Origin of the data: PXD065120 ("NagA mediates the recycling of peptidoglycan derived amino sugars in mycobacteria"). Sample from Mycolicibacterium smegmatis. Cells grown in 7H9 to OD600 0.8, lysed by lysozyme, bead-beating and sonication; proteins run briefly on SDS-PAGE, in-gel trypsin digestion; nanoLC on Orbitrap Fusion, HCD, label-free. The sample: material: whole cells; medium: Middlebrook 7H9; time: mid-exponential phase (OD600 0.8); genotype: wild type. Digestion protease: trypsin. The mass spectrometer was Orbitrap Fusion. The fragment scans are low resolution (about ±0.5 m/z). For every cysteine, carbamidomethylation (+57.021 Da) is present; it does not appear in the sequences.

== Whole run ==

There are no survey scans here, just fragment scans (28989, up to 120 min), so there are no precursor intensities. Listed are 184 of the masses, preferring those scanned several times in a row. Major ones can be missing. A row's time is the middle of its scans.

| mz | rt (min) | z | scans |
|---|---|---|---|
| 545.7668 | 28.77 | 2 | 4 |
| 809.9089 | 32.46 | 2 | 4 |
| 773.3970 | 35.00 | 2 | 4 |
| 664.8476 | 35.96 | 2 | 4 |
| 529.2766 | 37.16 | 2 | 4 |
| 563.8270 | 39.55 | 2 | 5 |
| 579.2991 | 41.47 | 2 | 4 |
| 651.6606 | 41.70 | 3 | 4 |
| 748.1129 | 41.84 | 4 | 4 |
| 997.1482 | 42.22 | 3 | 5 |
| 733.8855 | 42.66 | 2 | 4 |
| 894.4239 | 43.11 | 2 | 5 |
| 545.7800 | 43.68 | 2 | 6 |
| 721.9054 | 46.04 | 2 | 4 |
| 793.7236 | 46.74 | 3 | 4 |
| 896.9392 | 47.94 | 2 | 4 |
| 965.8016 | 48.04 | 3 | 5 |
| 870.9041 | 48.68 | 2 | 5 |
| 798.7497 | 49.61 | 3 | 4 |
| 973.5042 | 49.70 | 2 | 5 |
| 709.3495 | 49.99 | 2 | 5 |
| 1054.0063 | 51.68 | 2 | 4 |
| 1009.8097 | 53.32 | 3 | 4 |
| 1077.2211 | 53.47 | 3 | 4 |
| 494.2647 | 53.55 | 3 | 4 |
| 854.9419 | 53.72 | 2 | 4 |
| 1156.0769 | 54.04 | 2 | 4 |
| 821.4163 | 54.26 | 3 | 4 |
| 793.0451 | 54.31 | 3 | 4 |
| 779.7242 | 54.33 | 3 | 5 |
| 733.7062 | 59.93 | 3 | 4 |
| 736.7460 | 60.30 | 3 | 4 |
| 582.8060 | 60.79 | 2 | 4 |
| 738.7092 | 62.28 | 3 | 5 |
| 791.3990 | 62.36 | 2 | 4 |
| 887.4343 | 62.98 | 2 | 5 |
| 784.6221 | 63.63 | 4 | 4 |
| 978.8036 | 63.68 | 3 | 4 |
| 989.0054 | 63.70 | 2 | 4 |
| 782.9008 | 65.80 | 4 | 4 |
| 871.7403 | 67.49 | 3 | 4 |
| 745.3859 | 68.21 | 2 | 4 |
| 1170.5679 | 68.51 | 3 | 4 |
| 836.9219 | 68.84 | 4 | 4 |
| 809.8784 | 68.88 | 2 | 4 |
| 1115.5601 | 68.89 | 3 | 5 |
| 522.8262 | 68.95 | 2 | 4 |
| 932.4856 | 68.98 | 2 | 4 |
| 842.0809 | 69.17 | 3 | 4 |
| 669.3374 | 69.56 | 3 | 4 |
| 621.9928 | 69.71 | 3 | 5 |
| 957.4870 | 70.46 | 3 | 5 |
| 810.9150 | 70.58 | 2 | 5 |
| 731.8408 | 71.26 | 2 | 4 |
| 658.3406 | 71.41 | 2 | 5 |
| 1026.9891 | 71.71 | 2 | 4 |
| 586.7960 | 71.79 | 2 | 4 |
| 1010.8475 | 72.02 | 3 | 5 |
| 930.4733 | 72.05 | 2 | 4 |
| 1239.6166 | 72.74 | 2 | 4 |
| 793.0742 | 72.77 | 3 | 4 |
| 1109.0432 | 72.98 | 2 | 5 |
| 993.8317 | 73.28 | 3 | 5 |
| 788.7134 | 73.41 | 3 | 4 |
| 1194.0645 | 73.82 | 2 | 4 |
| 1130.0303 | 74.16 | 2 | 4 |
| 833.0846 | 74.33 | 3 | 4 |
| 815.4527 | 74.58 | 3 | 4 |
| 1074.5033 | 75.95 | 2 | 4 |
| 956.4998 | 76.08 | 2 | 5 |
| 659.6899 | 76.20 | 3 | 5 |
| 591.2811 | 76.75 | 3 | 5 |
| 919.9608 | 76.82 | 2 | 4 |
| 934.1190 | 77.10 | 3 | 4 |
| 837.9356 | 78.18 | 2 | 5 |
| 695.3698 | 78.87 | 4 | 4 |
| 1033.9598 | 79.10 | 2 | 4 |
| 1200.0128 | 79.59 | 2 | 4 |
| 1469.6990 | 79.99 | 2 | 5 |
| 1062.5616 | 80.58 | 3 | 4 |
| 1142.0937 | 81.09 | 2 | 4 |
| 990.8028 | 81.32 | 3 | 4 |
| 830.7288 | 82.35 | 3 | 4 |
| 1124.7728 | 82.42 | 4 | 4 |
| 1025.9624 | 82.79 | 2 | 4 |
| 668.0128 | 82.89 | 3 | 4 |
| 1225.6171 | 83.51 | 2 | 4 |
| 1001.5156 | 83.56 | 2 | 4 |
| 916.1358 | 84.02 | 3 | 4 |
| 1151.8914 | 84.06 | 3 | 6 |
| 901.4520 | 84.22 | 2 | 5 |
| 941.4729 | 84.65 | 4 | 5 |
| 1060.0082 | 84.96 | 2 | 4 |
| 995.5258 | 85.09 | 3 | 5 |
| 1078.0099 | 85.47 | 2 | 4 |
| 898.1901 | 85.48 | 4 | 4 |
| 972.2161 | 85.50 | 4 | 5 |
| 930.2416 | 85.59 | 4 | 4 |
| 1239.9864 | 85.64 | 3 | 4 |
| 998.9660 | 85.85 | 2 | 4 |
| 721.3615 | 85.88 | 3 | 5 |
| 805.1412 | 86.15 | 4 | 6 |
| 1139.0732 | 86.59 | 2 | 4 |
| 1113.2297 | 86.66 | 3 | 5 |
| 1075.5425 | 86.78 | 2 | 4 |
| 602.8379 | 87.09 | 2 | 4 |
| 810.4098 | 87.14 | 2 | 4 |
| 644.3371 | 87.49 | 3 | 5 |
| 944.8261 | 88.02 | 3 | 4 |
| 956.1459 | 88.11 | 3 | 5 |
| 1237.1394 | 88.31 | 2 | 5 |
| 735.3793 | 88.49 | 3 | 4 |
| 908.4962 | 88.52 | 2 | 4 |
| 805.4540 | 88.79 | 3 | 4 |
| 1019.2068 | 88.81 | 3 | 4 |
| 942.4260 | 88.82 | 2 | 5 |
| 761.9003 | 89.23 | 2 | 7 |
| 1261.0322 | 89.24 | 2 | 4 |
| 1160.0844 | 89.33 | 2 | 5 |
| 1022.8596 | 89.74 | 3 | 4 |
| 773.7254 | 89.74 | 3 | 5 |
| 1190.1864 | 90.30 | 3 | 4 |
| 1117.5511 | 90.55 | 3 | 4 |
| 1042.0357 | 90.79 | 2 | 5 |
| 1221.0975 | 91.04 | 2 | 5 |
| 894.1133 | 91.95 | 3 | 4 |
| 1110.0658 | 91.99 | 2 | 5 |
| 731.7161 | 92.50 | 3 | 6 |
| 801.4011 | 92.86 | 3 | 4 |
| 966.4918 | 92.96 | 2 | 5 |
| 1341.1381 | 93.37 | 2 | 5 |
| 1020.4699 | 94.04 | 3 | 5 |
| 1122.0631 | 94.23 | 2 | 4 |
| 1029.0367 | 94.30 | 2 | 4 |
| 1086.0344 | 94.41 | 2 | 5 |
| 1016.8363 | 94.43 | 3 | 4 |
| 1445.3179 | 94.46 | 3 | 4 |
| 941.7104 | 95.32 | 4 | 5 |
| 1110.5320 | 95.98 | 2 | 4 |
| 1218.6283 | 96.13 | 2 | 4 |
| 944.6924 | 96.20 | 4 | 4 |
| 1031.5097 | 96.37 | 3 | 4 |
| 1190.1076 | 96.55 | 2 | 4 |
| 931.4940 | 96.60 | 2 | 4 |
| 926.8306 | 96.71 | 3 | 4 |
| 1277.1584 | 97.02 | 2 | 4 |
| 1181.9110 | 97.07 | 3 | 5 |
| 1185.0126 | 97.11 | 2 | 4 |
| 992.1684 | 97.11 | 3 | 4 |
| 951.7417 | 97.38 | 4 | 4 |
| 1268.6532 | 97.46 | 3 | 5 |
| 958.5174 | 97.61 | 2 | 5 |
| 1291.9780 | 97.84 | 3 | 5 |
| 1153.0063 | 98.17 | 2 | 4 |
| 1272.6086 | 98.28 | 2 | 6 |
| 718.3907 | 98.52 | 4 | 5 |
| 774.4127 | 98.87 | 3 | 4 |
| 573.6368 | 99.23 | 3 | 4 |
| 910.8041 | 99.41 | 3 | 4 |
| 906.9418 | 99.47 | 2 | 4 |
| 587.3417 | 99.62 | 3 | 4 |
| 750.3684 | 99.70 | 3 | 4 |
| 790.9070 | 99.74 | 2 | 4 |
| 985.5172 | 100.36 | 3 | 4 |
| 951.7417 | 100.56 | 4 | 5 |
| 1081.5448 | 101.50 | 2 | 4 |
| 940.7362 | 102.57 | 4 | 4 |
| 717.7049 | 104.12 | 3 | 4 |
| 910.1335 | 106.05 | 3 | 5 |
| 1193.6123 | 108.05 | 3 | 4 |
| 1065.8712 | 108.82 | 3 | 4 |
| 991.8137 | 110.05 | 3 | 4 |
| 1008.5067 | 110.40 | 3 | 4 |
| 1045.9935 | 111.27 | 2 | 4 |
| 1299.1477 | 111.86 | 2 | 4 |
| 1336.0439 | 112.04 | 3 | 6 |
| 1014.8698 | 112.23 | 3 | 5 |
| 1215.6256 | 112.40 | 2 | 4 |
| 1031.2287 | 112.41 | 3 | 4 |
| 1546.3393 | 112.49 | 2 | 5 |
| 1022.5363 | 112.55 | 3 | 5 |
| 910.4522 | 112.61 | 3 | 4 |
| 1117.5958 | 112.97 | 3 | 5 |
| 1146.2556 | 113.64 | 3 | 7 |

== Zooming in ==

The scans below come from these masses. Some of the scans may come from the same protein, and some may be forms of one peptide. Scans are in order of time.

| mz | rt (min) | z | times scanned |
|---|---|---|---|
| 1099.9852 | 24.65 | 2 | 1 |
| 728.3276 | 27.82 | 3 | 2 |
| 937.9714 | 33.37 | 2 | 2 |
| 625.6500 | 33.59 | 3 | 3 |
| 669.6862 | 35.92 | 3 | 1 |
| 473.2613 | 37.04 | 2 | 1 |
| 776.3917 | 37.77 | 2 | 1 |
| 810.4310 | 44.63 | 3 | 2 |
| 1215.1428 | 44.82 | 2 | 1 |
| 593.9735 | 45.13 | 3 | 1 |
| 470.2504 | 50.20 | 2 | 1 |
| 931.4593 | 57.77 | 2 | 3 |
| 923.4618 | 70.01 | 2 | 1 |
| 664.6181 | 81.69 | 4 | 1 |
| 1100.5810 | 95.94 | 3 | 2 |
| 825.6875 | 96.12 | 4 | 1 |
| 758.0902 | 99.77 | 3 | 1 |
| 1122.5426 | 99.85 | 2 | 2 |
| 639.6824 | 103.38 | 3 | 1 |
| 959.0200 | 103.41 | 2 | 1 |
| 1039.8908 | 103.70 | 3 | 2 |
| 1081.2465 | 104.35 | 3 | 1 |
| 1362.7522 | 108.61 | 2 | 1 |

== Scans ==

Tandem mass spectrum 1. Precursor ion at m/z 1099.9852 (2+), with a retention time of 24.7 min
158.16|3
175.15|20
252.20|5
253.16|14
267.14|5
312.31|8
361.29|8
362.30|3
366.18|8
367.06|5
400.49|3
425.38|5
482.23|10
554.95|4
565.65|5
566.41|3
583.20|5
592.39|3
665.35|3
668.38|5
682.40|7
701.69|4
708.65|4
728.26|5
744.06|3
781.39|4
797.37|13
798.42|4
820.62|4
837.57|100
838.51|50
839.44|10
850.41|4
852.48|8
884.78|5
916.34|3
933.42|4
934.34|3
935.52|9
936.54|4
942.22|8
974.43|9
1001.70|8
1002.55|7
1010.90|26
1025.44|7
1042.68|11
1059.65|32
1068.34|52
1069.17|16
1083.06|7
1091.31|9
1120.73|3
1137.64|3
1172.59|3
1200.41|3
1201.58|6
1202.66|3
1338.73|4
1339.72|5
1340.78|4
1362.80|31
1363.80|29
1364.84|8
Interpretation: DHNDTVDHEHM(ox)ALNEIHR - confident
Peak labels:
158.16: y1-NH3+
175.15: y1+
253.16: b2+
312.31: y2+
425.38: y3+
482.23: b4+
583.20: b5+
665.35: b6-NH3+
668.38: y5+
682.40: b6+
781.39: y6+
797.37: b7+
798.42: b7+ isotope
852.48: y7+
916.34: b8-H2O+
935.52: b16-H2O++
974.43: y16++
1042.68: y17++
1091.31: precursor-H2O++
1172.59: a10+
1200.41: b10+

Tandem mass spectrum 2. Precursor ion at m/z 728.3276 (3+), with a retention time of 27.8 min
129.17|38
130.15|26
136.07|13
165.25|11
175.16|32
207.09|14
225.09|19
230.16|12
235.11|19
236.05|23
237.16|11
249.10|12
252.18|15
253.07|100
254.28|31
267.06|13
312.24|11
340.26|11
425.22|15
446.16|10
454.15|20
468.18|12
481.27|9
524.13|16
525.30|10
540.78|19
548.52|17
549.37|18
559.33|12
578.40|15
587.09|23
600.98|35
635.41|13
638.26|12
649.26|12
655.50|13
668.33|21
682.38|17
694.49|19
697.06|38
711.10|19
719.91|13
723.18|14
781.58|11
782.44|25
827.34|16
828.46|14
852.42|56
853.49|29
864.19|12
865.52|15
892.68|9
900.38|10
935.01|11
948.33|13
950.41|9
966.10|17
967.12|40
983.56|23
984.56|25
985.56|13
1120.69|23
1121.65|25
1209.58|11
Compared with scan 1, the neutral mass is about 15.99 Da lighter. Shared peaks include that scan's b2+, b6+, y1+, y2+, y3+, y5+, y6+ and y7+. Moved by the same mass, divided by the ion's charge: scan 1's y16++ to 966.10.
Interpretation: DHNDTVDHEHMALNEIHR - confident
Peak labels:
175.16: y1+
225.09: a2+
235.11: b2-H2O+
253.07: b2+
312.24: y2+
425.22: y3+
454.15: a4+
468.18: b8++ or b12+++
600.98: b10++
668.33: y5+
682.38: b6+
781.58: y6+
852.42: y7+
853.49: y7+ isotope
966.10: y16++
983.56: y8+
1120.69: y9+

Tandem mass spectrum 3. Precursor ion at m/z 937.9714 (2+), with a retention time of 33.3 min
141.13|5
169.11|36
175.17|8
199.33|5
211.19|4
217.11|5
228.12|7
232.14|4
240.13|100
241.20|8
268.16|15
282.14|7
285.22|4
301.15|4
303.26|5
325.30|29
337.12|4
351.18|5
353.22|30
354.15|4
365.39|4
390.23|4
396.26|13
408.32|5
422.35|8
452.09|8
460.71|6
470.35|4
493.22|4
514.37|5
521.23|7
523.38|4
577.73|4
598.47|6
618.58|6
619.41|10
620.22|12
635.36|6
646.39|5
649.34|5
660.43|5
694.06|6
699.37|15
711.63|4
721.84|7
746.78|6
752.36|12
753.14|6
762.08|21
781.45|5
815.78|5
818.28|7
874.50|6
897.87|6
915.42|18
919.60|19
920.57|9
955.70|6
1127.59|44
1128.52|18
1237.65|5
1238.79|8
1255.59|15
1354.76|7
Interpretation: PAALPAVQPDTDTHASAGR - confident
Peak labels:
141.13: a2+
169.11: b2+
175.17: y1+
232.14: y2+
240.13: b3+
285.22: y3-H2O+
303.26: y3+
325.30: a4+
353.22: b4+
354.15: b4+ isotope
390.23: y4+
422.35: a5+
521.23: b6+
619.41: y12-H2O++
699.37: y7+
762.08: y15++
915.42: y9+
1127.59: y11+
1128.52: y11+ isotope
1237.65: y12-H2O+
1255.59: y12+
1354.76: y13+

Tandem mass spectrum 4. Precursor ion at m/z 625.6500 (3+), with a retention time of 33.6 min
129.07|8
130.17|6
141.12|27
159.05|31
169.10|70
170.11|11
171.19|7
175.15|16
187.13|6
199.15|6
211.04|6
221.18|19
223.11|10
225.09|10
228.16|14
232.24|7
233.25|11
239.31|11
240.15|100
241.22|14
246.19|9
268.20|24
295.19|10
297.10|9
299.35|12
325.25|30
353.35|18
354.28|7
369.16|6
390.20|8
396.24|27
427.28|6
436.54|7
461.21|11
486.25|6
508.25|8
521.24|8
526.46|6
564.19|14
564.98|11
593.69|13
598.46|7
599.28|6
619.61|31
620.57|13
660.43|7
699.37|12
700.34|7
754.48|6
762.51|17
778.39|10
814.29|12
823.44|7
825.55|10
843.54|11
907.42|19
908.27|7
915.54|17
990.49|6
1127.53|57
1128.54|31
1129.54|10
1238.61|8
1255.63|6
The same neutral mass as scan 3, at another charge and at about the same time. The peaks in common include scan 3's b6+, y1+, y2+, y4+, y7+, y9+, y11+ and y12+.
Interpretation: PAALPAVQPDTDTHASAGR - confident
Peak labels:
141.12: a2+
169.10: b2+
175.15: y1+
232.24: y2+
240.15: b3+
325.25: a4+
353.35: b4+
390.20: y4+
461.21: y5+
508.25: y15+++
521.24: b6+
564.19: y11++
593.69: y18+++
598.46: y6+
619.61: precursor-H2O+++
699.37: y7+
700.34: y7+ isotope
814.29: y8+
915.54: y9+
1127.53: y11+
1128.54: y11+ isotope
1238.61: y12-NH3+
1255.63: y12+

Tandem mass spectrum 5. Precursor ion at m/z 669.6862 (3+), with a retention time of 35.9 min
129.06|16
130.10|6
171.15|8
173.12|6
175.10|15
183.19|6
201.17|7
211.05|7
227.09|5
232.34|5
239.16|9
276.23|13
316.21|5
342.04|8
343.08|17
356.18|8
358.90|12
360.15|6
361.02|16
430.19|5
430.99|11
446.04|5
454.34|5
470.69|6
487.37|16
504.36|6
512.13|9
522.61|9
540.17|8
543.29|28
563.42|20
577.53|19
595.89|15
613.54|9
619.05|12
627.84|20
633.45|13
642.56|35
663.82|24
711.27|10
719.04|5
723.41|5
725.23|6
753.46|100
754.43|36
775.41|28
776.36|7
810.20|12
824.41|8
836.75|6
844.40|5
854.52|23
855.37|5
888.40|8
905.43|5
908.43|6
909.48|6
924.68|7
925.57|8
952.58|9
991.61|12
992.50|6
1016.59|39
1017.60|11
Interpretation: AREM(ox)AAEIQHTPLPLTGR - confident
Peak labels:
175.10: y1+
211.05: b2-NH3+
316.21: y3-NH3+
504.36: b4+
543.29: y5+
577.53: b10++
627.84: b11++
663.82: precursor-H2O+++
753.46: y7+
754.43: y7+ isotope
775.41: b7+
776.36: b7+ isotope
854.52: y8+
855.37: y8+ isotope
888.40: b8+
991.61: y9+
992.50: y9+ isotope
1016.59: b9+
1017.60: b9+ isotope

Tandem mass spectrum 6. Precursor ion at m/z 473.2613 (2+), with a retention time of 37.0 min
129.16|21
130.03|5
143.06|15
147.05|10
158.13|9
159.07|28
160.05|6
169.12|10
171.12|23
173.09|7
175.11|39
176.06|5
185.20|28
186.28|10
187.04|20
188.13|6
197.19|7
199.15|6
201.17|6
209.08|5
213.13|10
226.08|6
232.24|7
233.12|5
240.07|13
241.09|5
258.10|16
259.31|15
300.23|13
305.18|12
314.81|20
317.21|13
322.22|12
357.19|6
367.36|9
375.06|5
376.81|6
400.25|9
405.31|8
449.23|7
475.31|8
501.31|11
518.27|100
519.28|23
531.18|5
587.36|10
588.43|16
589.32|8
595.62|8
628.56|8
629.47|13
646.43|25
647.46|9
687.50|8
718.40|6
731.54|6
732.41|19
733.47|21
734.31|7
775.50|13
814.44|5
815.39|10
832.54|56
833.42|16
Interpretation: LGEQPVFR - confident
Peak labels:
143.06: a2+
158.13: y1-NH3+
171.12: b2+
175.11: y1+
300.23: b3+
305.18: y2-NH3+
322.22: y2+
400.25: a4+
501.31: y4-NH3+
518.27: y4+
519.28: y4+ isotope
646.43: y5+
647.46: y5+ isotope
775.50: y6+
814.44: y7-H2O+
832.54: y7+
833.42: y7+ isotope

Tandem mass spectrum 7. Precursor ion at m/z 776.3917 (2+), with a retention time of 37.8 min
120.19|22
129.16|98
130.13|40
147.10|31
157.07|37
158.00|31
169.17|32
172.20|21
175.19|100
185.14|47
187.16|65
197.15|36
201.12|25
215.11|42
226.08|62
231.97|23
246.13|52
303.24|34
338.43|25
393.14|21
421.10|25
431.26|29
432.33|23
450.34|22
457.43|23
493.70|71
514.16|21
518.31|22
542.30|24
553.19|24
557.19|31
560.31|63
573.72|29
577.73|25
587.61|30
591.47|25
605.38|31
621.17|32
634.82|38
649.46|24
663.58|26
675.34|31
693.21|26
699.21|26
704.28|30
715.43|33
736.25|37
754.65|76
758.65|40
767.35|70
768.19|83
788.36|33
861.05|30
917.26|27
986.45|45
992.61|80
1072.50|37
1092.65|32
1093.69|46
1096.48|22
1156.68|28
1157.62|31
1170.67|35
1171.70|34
Interpretation: TLTYRELDEAANR - confident
Peak labels:
157.07: y1-H2O+
175.19: y1+
187.16: a2+
197.15: b2-H2O+
215.11: b2+
338.43: y6++
431.26: y4+
450.34: y8-H2O++
542.30: y5-H2O+
560.31: y5+
675.34: y6+
767.35: precursor-H2O++
788.36: y7+
917.26: y8+
992.61: b8+

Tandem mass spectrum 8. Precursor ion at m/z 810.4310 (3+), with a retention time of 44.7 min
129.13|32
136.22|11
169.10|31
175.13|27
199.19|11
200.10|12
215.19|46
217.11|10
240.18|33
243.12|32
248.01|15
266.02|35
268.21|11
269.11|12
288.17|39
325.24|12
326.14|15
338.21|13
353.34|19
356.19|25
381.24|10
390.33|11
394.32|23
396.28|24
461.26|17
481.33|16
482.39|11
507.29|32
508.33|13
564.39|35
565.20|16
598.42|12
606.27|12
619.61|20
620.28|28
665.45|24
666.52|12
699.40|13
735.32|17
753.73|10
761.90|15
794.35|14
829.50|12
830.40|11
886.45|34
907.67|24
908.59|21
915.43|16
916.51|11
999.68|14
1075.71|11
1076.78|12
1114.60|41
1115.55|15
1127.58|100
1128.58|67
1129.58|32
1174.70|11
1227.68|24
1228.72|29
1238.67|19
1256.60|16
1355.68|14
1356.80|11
Against scan 3, this peptide measures about 554.34 Da heavier. Shared peaks include scan 3's y1+, y4+, y7+, y9+, y11+ and y15++. Shifted by that mass: that scan's b3+ to 794.35 (b8+ here), b6+ to 1075.71 (b11+ here).
Interpretation: EILAKPAALPAVQPDTDTHASAGR - confident
Peak labels:
175.13: y1+
215.19: a2+
243.12: b2+
338.21: b3-H2O+
356.19: b3+
390.33: y4+
461.26: y5+
564.39: y11++
598.42: y6+
699.40: y7+
761.90: y15++
794.35: b8+
907.67: b9+ or b18-H2O++
915.43: y9+
1075.71: b11+
1127.58: y11+
1128.58: y11+ isotope
1174.70: b12+

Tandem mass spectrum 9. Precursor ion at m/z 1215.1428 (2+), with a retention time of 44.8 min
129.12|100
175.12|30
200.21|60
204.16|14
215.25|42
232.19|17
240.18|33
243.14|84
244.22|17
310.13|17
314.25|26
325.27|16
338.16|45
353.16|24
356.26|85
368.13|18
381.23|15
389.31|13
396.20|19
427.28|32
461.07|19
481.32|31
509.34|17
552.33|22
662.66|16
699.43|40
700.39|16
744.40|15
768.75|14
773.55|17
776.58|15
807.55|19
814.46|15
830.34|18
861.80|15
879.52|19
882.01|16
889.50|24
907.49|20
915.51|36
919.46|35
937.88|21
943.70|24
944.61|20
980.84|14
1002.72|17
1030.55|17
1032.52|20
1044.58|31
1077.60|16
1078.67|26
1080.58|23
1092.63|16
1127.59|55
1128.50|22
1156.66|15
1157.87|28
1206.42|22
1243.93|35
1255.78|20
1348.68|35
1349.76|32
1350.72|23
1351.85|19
The same neutral mass as scan 8, in a different charge state and at about the same time. Recurring here: that scan's b2+, b3+, y1+, y7+, y9+ and y11+.
Interpretation: EILAKPAALPAVQPDTDTHASAGR - confident
Peak labels:
175.12: y1+
215.25: a2+
232.19: y2+
243.14: b2+
338.16: b3-H2O+
356.26: b3+
427.28: b4+
699.43: y7+
700.39: y7+ isotope
776.58: b8-H2O+
814.46: y8+
879.52: a9+
889.50: b9-H2O+ or y18++
907.49: b9+ or b18-H2O++
915.51: y9+
1030.55: y10+
1127.59: y11+
1128.50: y11+ isotope
1156.66: b12-H2O+
1206.42: precursor-H2O++

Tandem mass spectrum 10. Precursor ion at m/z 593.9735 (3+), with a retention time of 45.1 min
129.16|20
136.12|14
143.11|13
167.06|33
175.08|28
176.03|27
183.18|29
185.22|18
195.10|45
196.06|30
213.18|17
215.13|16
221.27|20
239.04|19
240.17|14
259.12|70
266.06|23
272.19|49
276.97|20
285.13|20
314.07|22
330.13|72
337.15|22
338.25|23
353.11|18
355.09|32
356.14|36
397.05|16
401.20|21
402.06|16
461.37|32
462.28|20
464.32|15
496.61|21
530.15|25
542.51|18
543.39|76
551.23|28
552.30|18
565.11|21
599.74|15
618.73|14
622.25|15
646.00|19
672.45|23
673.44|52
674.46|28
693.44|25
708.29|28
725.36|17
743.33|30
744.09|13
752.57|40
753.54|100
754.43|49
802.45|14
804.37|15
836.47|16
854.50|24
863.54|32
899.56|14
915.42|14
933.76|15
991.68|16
Relative to scan 5, this peptide measures about 227.14 Da lighter. Recurring here: scan 5's y1+, y5+, y7+, y8+ and y9+. Moved by the same mass: that scan's b4+ to 276.97 (b2+ here).
Interpretation: EM(ox)AAEIQHTPLPLTGR - probable
Peak labels:
167.06: y3++
175.08: y1+
259.12: b2-H2O+
272.19: y5++
276.97: b2+
330.13: b3-H2O+
401.20: b4-H2O+
496.61: y9++
530.15: b5-H2O+
543.39: y5+
752.57: y14++
753.54: y7+
754.43: y7+ isotope
854.50: y8+
991.68: y9+

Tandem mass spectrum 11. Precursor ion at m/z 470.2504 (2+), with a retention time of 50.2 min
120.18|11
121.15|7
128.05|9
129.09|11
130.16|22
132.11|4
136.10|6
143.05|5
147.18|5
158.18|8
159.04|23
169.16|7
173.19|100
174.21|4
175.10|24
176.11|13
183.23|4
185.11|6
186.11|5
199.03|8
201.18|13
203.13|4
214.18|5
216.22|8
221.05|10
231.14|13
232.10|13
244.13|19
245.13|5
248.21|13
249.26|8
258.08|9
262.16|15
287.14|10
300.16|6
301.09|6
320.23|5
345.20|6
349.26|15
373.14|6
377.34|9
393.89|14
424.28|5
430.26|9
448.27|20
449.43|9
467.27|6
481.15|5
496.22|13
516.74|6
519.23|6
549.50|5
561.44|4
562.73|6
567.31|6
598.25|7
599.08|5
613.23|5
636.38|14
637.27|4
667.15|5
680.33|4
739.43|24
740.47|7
Interpretation: TVGWFTTK - confident
Peak labels:
120.18: F immonium
129.09: y1-H2O+
130.16: y1-NH3+
147.18: y1+
159.04: W immonium
173.19: a2+
183.23: b2-H2O+
201.18: b2+
231.14: y2-NH3+
248.21: y2+
258.08: b3+
349.26: y3+
496.22: y4+
739.43: y6+
740.47: y6+ isotope

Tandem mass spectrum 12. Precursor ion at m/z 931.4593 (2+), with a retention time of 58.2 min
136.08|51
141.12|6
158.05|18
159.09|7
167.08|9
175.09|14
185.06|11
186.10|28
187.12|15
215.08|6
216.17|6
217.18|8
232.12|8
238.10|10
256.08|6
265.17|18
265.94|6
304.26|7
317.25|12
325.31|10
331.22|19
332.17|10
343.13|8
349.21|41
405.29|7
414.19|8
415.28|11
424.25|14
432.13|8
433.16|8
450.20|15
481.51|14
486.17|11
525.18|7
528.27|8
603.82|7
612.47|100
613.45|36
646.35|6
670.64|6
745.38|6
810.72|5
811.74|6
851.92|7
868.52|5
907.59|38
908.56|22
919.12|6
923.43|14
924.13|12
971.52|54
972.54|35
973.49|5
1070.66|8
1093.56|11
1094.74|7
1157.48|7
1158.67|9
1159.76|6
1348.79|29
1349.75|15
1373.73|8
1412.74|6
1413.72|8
Interpretation: NAYTPSASVPM(ox)DPAIVGR - confident
Peak labels:
136.08: Y immonium
158.05: a2+ or y1-NH3+
175.09: y1+
186.10: b2+
215.08: y2-NH3+
232.12: y2+
331.22: y3+
349.21: b3+
432.13: b4-H2O+
450.20: b4+
486.17: y9++
612.47: y6+
613.45: y6+ isotope
923.43: precursor-NH3++
971.52: y9+
972.54: y9+ isotope
1070.66: y10+
1157.48: y11+
1412.74: y14+

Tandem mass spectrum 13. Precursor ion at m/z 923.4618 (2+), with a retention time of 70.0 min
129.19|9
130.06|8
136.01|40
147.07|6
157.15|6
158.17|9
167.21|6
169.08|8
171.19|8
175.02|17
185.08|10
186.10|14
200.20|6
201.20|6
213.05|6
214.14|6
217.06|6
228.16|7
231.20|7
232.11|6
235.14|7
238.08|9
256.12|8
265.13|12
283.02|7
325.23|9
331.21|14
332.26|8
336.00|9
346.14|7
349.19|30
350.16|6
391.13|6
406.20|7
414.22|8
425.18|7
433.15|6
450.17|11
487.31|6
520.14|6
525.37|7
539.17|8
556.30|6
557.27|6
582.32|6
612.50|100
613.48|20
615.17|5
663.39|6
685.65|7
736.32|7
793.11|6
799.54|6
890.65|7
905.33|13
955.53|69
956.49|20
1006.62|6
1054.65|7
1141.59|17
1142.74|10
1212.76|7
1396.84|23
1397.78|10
Compared with scan 12, this peptide measures about 15.99 Da lighter. The peaks in common include scan 12's b2+, b3+, b4+, y1+, y2+, y3+ and y6+. Moved by the same mass: scan 12's y9+ to 955.53, y10+ to 1054.65, y11+ to 1141.59, y14+ to 1396.84.
Interpretation: NAYTPSASVPMDPAIVGR - confident
Peak labels:
136.01: Y immonium
157.15: y1-H2O+
158.17: a2+ or y1-NH3+
169.08: b2-NH3+
175.02: y1+
186.10: b2+
232.11: y2+
331.21: y3+
349.19: b3+
350.16: b3+ isotope
433.15: b4-NH3+
450.17: b4+
612.50: y6+
613.48: y6+ isotope
955.53: y9+
956.49: y9+ isotope
1054.65: y10+
1141.59: y11+
1142.74: y11+ isotope
1212.76: y12+
1396.84: y14+
1397.78: y14+ isotope

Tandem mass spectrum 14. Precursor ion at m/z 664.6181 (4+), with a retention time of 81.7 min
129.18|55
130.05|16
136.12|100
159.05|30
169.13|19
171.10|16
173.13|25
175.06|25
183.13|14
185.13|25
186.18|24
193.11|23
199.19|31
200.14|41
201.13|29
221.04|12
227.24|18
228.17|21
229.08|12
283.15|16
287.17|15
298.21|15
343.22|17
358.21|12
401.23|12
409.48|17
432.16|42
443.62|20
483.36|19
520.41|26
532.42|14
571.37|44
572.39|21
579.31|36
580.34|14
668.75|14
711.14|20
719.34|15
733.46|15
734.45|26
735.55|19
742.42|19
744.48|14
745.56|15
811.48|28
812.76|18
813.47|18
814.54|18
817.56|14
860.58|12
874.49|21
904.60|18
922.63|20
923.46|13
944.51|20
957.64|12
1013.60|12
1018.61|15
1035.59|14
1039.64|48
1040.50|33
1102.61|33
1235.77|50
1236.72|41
Interpretation: RISTIYTSLVTGKPVPEAYFGSLR - confident
Peak labels:
129.18: a1+
136.12: Y immonium
175.06: y1+
358.21: y3-NH3+
432.16: y4+
520.41: y9++
571.37: b5+
572.39: b5+ isotope
579.31: y5+
580.34: y5+ isotope
711.14: y13++ or b13++
734.45: b6+
742.42: y6+
813.47: y7+
817.56: b7-H2O+
904.60: b8-H2O+
957.64: b18++
1018.61: b9-NH3+
1035.59: b9+
1039.64: y9+
1040.50: y9+ isotope
1235.77: y11+ or b11+

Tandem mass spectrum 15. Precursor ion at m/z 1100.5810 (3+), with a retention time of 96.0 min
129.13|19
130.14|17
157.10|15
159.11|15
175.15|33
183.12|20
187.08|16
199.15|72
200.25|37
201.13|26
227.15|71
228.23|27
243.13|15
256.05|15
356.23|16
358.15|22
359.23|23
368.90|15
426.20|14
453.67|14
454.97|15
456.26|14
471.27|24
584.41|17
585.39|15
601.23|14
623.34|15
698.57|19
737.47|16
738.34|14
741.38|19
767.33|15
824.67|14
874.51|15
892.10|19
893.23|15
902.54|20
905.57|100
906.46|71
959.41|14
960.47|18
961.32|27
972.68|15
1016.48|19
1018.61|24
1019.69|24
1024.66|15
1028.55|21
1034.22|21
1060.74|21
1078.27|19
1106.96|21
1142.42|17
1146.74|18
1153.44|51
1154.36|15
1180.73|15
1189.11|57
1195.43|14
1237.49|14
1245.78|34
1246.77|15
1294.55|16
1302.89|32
Interpretation: ILLEDLNIAWAQHHSGQQVQLPAGGTSFLR - probable
Peak labels:
157.10: y1-H2O+
159.11: W immonium
175.15: y1+
199.15: a2+
227.15: b2+
584.41: b5+
623.34: y5+
737.47: y7+
892.10: y17++
905.57: y9+
906.46: y9+ isotope
960.47: y18++
1018.61: y10+
1024.66: y19++
1146.74: y11+
1153.44: y21++
1245.78: y12+

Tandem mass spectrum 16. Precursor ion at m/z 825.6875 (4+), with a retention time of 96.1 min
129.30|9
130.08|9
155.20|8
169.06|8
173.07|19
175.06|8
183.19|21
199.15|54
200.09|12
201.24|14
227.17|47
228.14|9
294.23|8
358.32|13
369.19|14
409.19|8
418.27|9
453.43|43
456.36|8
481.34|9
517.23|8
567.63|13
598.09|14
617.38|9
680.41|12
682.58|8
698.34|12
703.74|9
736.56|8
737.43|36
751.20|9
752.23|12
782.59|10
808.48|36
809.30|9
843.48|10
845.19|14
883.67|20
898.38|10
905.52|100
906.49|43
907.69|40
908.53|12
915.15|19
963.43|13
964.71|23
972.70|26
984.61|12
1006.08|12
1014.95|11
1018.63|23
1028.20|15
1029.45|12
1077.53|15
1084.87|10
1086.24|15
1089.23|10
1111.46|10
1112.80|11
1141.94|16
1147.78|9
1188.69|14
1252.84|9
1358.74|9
The same neutral mass as scan 15, at another charge and at about the same time. The peaks in common include scan 15's b2+, y1+, y7+, y9+ and y10+.
Interpretation: ILLEDLNIAWAQHHSGQQVQLPAGGTSFLR - probable
Peak labels:
175.06: y1+
199.15: a2+
227.17: b2+
369.19: y7++
418.27: y3-NH3+
453.43: y9++
680.41: y6+
737.43: y7+
808.48: y8+
809.30: y8+ isotope
905.52: y9+
906.49: y9+ isotope
1018.63: y10+
1028.20: b18++
1077.53: b19++
1141.94: b20++
1188.69: y22++
1252.84: b11+
1358.74: y25++

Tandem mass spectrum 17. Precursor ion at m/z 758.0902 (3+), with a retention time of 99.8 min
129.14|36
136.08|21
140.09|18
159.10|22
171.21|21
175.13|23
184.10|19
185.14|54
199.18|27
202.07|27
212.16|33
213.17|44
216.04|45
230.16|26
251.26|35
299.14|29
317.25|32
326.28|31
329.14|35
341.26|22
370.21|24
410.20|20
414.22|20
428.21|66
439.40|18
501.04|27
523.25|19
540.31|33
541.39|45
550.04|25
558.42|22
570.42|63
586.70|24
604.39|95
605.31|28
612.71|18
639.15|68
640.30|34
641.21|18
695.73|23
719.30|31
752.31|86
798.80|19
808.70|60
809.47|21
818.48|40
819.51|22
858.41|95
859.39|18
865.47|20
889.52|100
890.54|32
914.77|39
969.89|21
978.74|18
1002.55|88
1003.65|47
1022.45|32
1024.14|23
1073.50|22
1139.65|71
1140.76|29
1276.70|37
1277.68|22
Interpretation: QTSQLVLIIHHLAVDGVSWR - confident
Peak labels:
159.10: W immonium
175.13: y1+
202.07: a2+
212.16: b2-H2O+
213.17: b2-NH3+
230.16: b2+
299.14: b3-H2O+
317.25: b3+
428.21: b4-NH3+
540.31: b5-H2O+
558.42: b5+ or b10-H2O++
570.42: y10++
604.39: y5+
605.31: y5+ isotope
639.15: y11++
695.73: y12++
719.30: y6+
808.70: y14++
818.48: y7+
819.51: y7+ isotope
858.41: y15++
865.47: b8-H2O+
889.52: y8+
890.54: y8+ isotope
914.77: y16++
978.74: y17++ or b9-H2O+
1002.55: y9+
1003.65: y9+ isotope
1022.45: y18++
1139.65: y10+
1140.76: y10+ isotope
1276.70: y11+
1277.68: y11+ isotope

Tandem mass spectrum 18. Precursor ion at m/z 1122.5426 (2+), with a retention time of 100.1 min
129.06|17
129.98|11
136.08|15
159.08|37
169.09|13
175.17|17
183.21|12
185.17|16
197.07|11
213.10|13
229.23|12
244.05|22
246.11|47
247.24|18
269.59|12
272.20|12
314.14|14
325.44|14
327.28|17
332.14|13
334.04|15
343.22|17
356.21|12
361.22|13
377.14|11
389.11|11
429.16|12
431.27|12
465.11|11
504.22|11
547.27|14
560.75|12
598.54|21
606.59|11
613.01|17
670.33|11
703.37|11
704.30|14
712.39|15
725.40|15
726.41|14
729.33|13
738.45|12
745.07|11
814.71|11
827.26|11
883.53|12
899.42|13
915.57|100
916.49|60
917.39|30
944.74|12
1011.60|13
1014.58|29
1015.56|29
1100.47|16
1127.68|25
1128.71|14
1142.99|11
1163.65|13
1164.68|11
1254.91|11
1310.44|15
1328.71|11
Interpretation: VQDSDGEWSLLVPDAATVDAR - probable
Peak labels:
159.08: W immonium
175.17: y1+
246.11: y2+
343.22: b3+
361.22: y3+
703.37: y7+ or a7+
899.42: b8-H2O+
915.57: y9+
916.49: y9+ isotope
1014.58: y10+
1100.47: b10-NH3+
1127.68: y11+
1128.71: y11+ isotope

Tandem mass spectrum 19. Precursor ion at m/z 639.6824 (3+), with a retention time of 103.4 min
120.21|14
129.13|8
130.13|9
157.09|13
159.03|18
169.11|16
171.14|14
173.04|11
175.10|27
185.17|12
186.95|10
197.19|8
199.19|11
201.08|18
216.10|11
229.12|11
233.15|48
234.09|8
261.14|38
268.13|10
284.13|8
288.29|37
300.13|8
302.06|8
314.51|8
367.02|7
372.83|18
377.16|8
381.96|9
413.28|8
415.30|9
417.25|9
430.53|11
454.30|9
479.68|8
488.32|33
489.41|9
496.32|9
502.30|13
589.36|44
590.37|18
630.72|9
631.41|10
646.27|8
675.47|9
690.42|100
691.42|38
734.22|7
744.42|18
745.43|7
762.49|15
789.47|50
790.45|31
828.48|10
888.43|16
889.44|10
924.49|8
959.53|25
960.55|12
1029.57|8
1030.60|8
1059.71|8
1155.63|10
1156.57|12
Interpretation: FILDDASPVAVVTTAELR - confident
Peak labels:
157.09: y1-H2O+
175.10: y1+
233.15: a2+
261.14: b2+
288.29: y2+
417.25: y3+
479.68: b9++
488.32: y4+
489.41: y4+ isotope
589.36: y5+
590.37: y5+ isotope
675.47: b6+
690.42: y6+
691.42: y6+ isotope
744.42: b7-H2O+
745.43: b7-H2O+ isotope
762.49: b7+
789.47: y7+
790.45: y7+ isotope
888.43: y8+
889.44: y8+ isotope
959.53: y9+
960.55: y9+ isotope
1029.57: b10+
1155.63: y11+

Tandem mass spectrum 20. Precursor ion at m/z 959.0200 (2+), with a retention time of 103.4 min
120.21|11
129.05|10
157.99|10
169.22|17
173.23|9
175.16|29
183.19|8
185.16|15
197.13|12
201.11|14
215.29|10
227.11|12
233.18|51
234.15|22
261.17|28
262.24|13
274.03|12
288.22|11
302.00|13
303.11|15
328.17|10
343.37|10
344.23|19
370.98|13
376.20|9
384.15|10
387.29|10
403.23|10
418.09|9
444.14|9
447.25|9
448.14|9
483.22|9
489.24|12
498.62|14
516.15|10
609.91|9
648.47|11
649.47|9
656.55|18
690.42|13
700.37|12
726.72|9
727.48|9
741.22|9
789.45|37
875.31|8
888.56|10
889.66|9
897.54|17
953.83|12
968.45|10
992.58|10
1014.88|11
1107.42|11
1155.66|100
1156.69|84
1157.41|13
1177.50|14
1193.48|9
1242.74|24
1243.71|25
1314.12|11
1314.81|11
Same neutral mass as scan 19, at another charge and at about the same time. Recurring here: scan 19's b2+, y1+, y2+, y6+, y7+, y8+ and y11+.
Interpretation: FILDDASPVAVVTTAELR - confident
Peak labels:
175.16: y1+
233.18: a2+
261.17: b2+
288.22: y2+
489.24: b4+
690.42: y6+
789.45: y7+
888.56: y8+
1155.66: y11+
1156.69: y11+ isotope
1242.74: y12+

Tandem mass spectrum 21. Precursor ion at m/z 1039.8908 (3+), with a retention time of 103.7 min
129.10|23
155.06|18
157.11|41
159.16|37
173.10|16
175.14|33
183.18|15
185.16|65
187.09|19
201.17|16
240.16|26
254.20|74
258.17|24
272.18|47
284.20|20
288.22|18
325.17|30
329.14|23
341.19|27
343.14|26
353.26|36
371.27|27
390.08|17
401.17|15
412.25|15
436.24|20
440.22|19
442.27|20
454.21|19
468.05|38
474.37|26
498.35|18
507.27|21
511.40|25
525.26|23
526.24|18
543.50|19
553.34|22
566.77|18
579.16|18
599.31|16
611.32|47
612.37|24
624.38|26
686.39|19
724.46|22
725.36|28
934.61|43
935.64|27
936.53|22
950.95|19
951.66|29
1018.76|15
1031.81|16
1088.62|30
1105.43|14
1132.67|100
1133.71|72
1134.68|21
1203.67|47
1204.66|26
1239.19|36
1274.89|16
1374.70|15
Interpretation: LASVATVATEIGVVDDGTGSAAPTPIIHWLR - confident
Peak labels:
157.11: a2+ or y1-H2O+
159.16: W immonium
175.14: y1+
185.16: b2+
254.20: b3-H2O+
272.18: b3+
288.22: y2+
353.26: b4-H2O+
371.27: b4+
442.27: b5+
468.05: y7++
474.37: y3+
525.26: b6-H2O+
611.32: y4+
612.37: y4+ isotope
624.38: b7-H2O+
724.46: y5+
934.61: y7+
935.64: y7+ isotope
1031.81: y20++
1132.67: y9+
1133.71: y9+ isotope
1203.67: y10+
1204.66: y10+ isotope
1274.89: y11+
1374.70: y27++

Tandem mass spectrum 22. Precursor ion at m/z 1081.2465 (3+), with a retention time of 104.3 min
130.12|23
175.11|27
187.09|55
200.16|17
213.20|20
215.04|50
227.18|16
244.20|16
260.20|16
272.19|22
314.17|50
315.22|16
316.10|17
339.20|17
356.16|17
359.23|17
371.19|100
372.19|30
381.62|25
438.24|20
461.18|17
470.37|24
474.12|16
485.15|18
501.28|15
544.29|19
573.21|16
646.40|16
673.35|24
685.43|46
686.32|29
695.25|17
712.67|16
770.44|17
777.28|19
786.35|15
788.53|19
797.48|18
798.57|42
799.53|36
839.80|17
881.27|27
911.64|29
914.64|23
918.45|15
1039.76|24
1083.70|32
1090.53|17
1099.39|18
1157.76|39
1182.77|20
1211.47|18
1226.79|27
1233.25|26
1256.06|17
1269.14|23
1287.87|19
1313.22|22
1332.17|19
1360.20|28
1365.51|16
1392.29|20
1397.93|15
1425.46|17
Interpretation: DVVFGTAVSGRPVDLAGADSM(ox)VGLLINTVPVR - probable
Peak labels:
175.11: y1+
187.09: a2+
215.04: b2+
314.17: b3+
371.19: y3+
372.19: y3+ isotope
461.18: b4+
470.37: y4+
685.43: y6+
798.57: y7+
911.64: y8+
914.64: b19++

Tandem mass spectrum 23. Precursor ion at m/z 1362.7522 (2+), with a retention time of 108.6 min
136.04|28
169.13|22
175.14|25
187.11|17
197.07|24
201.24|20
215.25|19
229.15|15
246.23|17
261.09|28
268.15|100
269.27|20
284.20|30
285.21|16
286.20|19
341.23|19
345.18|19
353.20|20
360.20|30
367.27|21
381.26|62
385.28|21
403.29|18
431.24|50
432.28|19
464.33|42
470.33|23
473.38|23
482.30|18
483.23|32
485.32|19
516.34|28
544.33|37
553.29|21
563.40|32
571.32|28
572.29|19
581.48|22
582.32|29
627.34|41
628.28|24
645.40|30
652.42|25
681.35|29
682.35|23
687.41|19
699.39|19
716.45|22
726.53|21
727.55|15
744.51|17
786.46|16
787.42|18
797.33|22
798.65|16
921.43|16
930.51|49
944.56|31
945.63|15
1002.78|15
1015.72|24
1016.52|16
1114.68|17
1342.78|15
Interpretation: YPVALTVADVPWAQVVAGEATLGAVVK - confident
Peak labels:
229.15: y2-NH3+
246.23: y2+
261.09: b2+
345.18: y3+
360.20: b3+
403.29: a4+
431.24: b4+
432.28: b4+ isotope
473.38: y5+
516.34: a5+
544.33: b5+
627.34: b6-H2O+
645.40: b6+
687.41: y7+
716.45: a7+
726.53: b7-H2O+
744.51: b7+
787.42: a8+
930.51: b9+
944.56: y10+
945.63: y10+ isotope
1015.72: y11+
1016.52: y11+ isotope
1114.68: y12+

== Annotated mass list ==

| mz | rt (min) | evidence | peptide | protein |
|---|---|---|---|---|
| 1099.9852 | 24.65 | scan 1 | DHNDTVDHEHM(ox)ALNEIHR | mps1 |
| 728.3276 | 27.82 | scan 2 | DHNDTVDHEHMALNEIHR | mps1 |
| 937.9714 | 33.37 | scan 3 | PAALPAVQPDTDTHASAGR | mps1 |
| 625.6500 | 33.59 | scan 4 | PAALPAVQPDTDTHASAGR | mps1 |
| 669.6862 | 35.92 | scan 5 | AREM(ox)AAEIQHTPLPLTGR | mps1 |
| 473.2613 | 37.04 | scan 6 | LGEQPVFR | mps1 |
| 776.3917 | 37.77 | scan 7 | TLTYRELDEAANR | mps1 |
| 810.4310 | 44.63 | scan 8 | EILAKPAALPAVQPDTDTHASAGR | mps1 |
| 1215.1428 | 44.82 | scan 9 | EILAKPAALPAVQPDTDTHASAGR | mps1 |
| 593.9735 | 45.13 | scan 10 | EM(ox)AAEIQHTPLPLTGR | mps1 |
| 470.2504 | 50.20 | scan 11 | TVGWFTTK | mps1 |
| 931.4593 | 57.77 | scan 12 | NAYTPSASVPM(ox)DPAIVGR | mps1 |
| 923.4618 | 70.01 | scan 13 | NAYTPSASVPMDPAIVGR | mps1 |
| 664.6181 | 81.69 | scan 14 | RISTIYTSLVTGKPVPEAYFGSLR | mps1 |
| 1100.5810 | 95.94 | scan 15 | ILLEDLNIAWAQHHSGQQVQLPAGGTSFLR | mps1 |
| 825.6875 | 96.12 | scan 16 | ILLEDLNIAWAQHHSGQQVQLPAGGTSFLR | mps1 |
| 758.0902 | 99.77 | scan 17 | QTSQLVLIIHHLAVDGVSWR | mps1 |
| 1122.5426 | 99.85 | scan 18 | VQDSDGEWSLLVPDAATVDAR | mps1 |
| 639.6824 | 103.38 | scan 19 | FILDDASPVAVVTTAELR | mps1 |
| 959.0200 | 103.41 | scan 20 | FILDDASPVAVVTTAELR | mps1 |
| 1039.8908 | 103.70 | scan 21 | LASVATVATEIGVVDDGTGSAAPTPIIHWLR | mps1 |
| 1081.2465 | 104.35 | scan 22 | DVVFGTAVSGRPVDLAGADSM(ox)VGLLINTVPVR | mps1 |
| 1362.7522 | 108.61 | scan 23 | YPVALTVADVPWAQVVAGEATLGAVVK | mps1 |

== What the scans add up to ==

- Scans 1, 2, 3, 4, 5, 6, 7, 8, 9, 10, 11, 12, 13, 14, 15, 16, 17, 18, 19, 20, 21, 22 and 23: 17 peptides of Non-ribosomal peptide synthetase (mps1, Q3L892). These scans cover residues 99-116, 152-175, 219-236, 484-496, 550-567, 1015-1045, 1089-1109, 1145-1194, 1217-1240, 1310-1344, 1622-1629, 1765-1796 and 1815-1832 of its 3431 residues.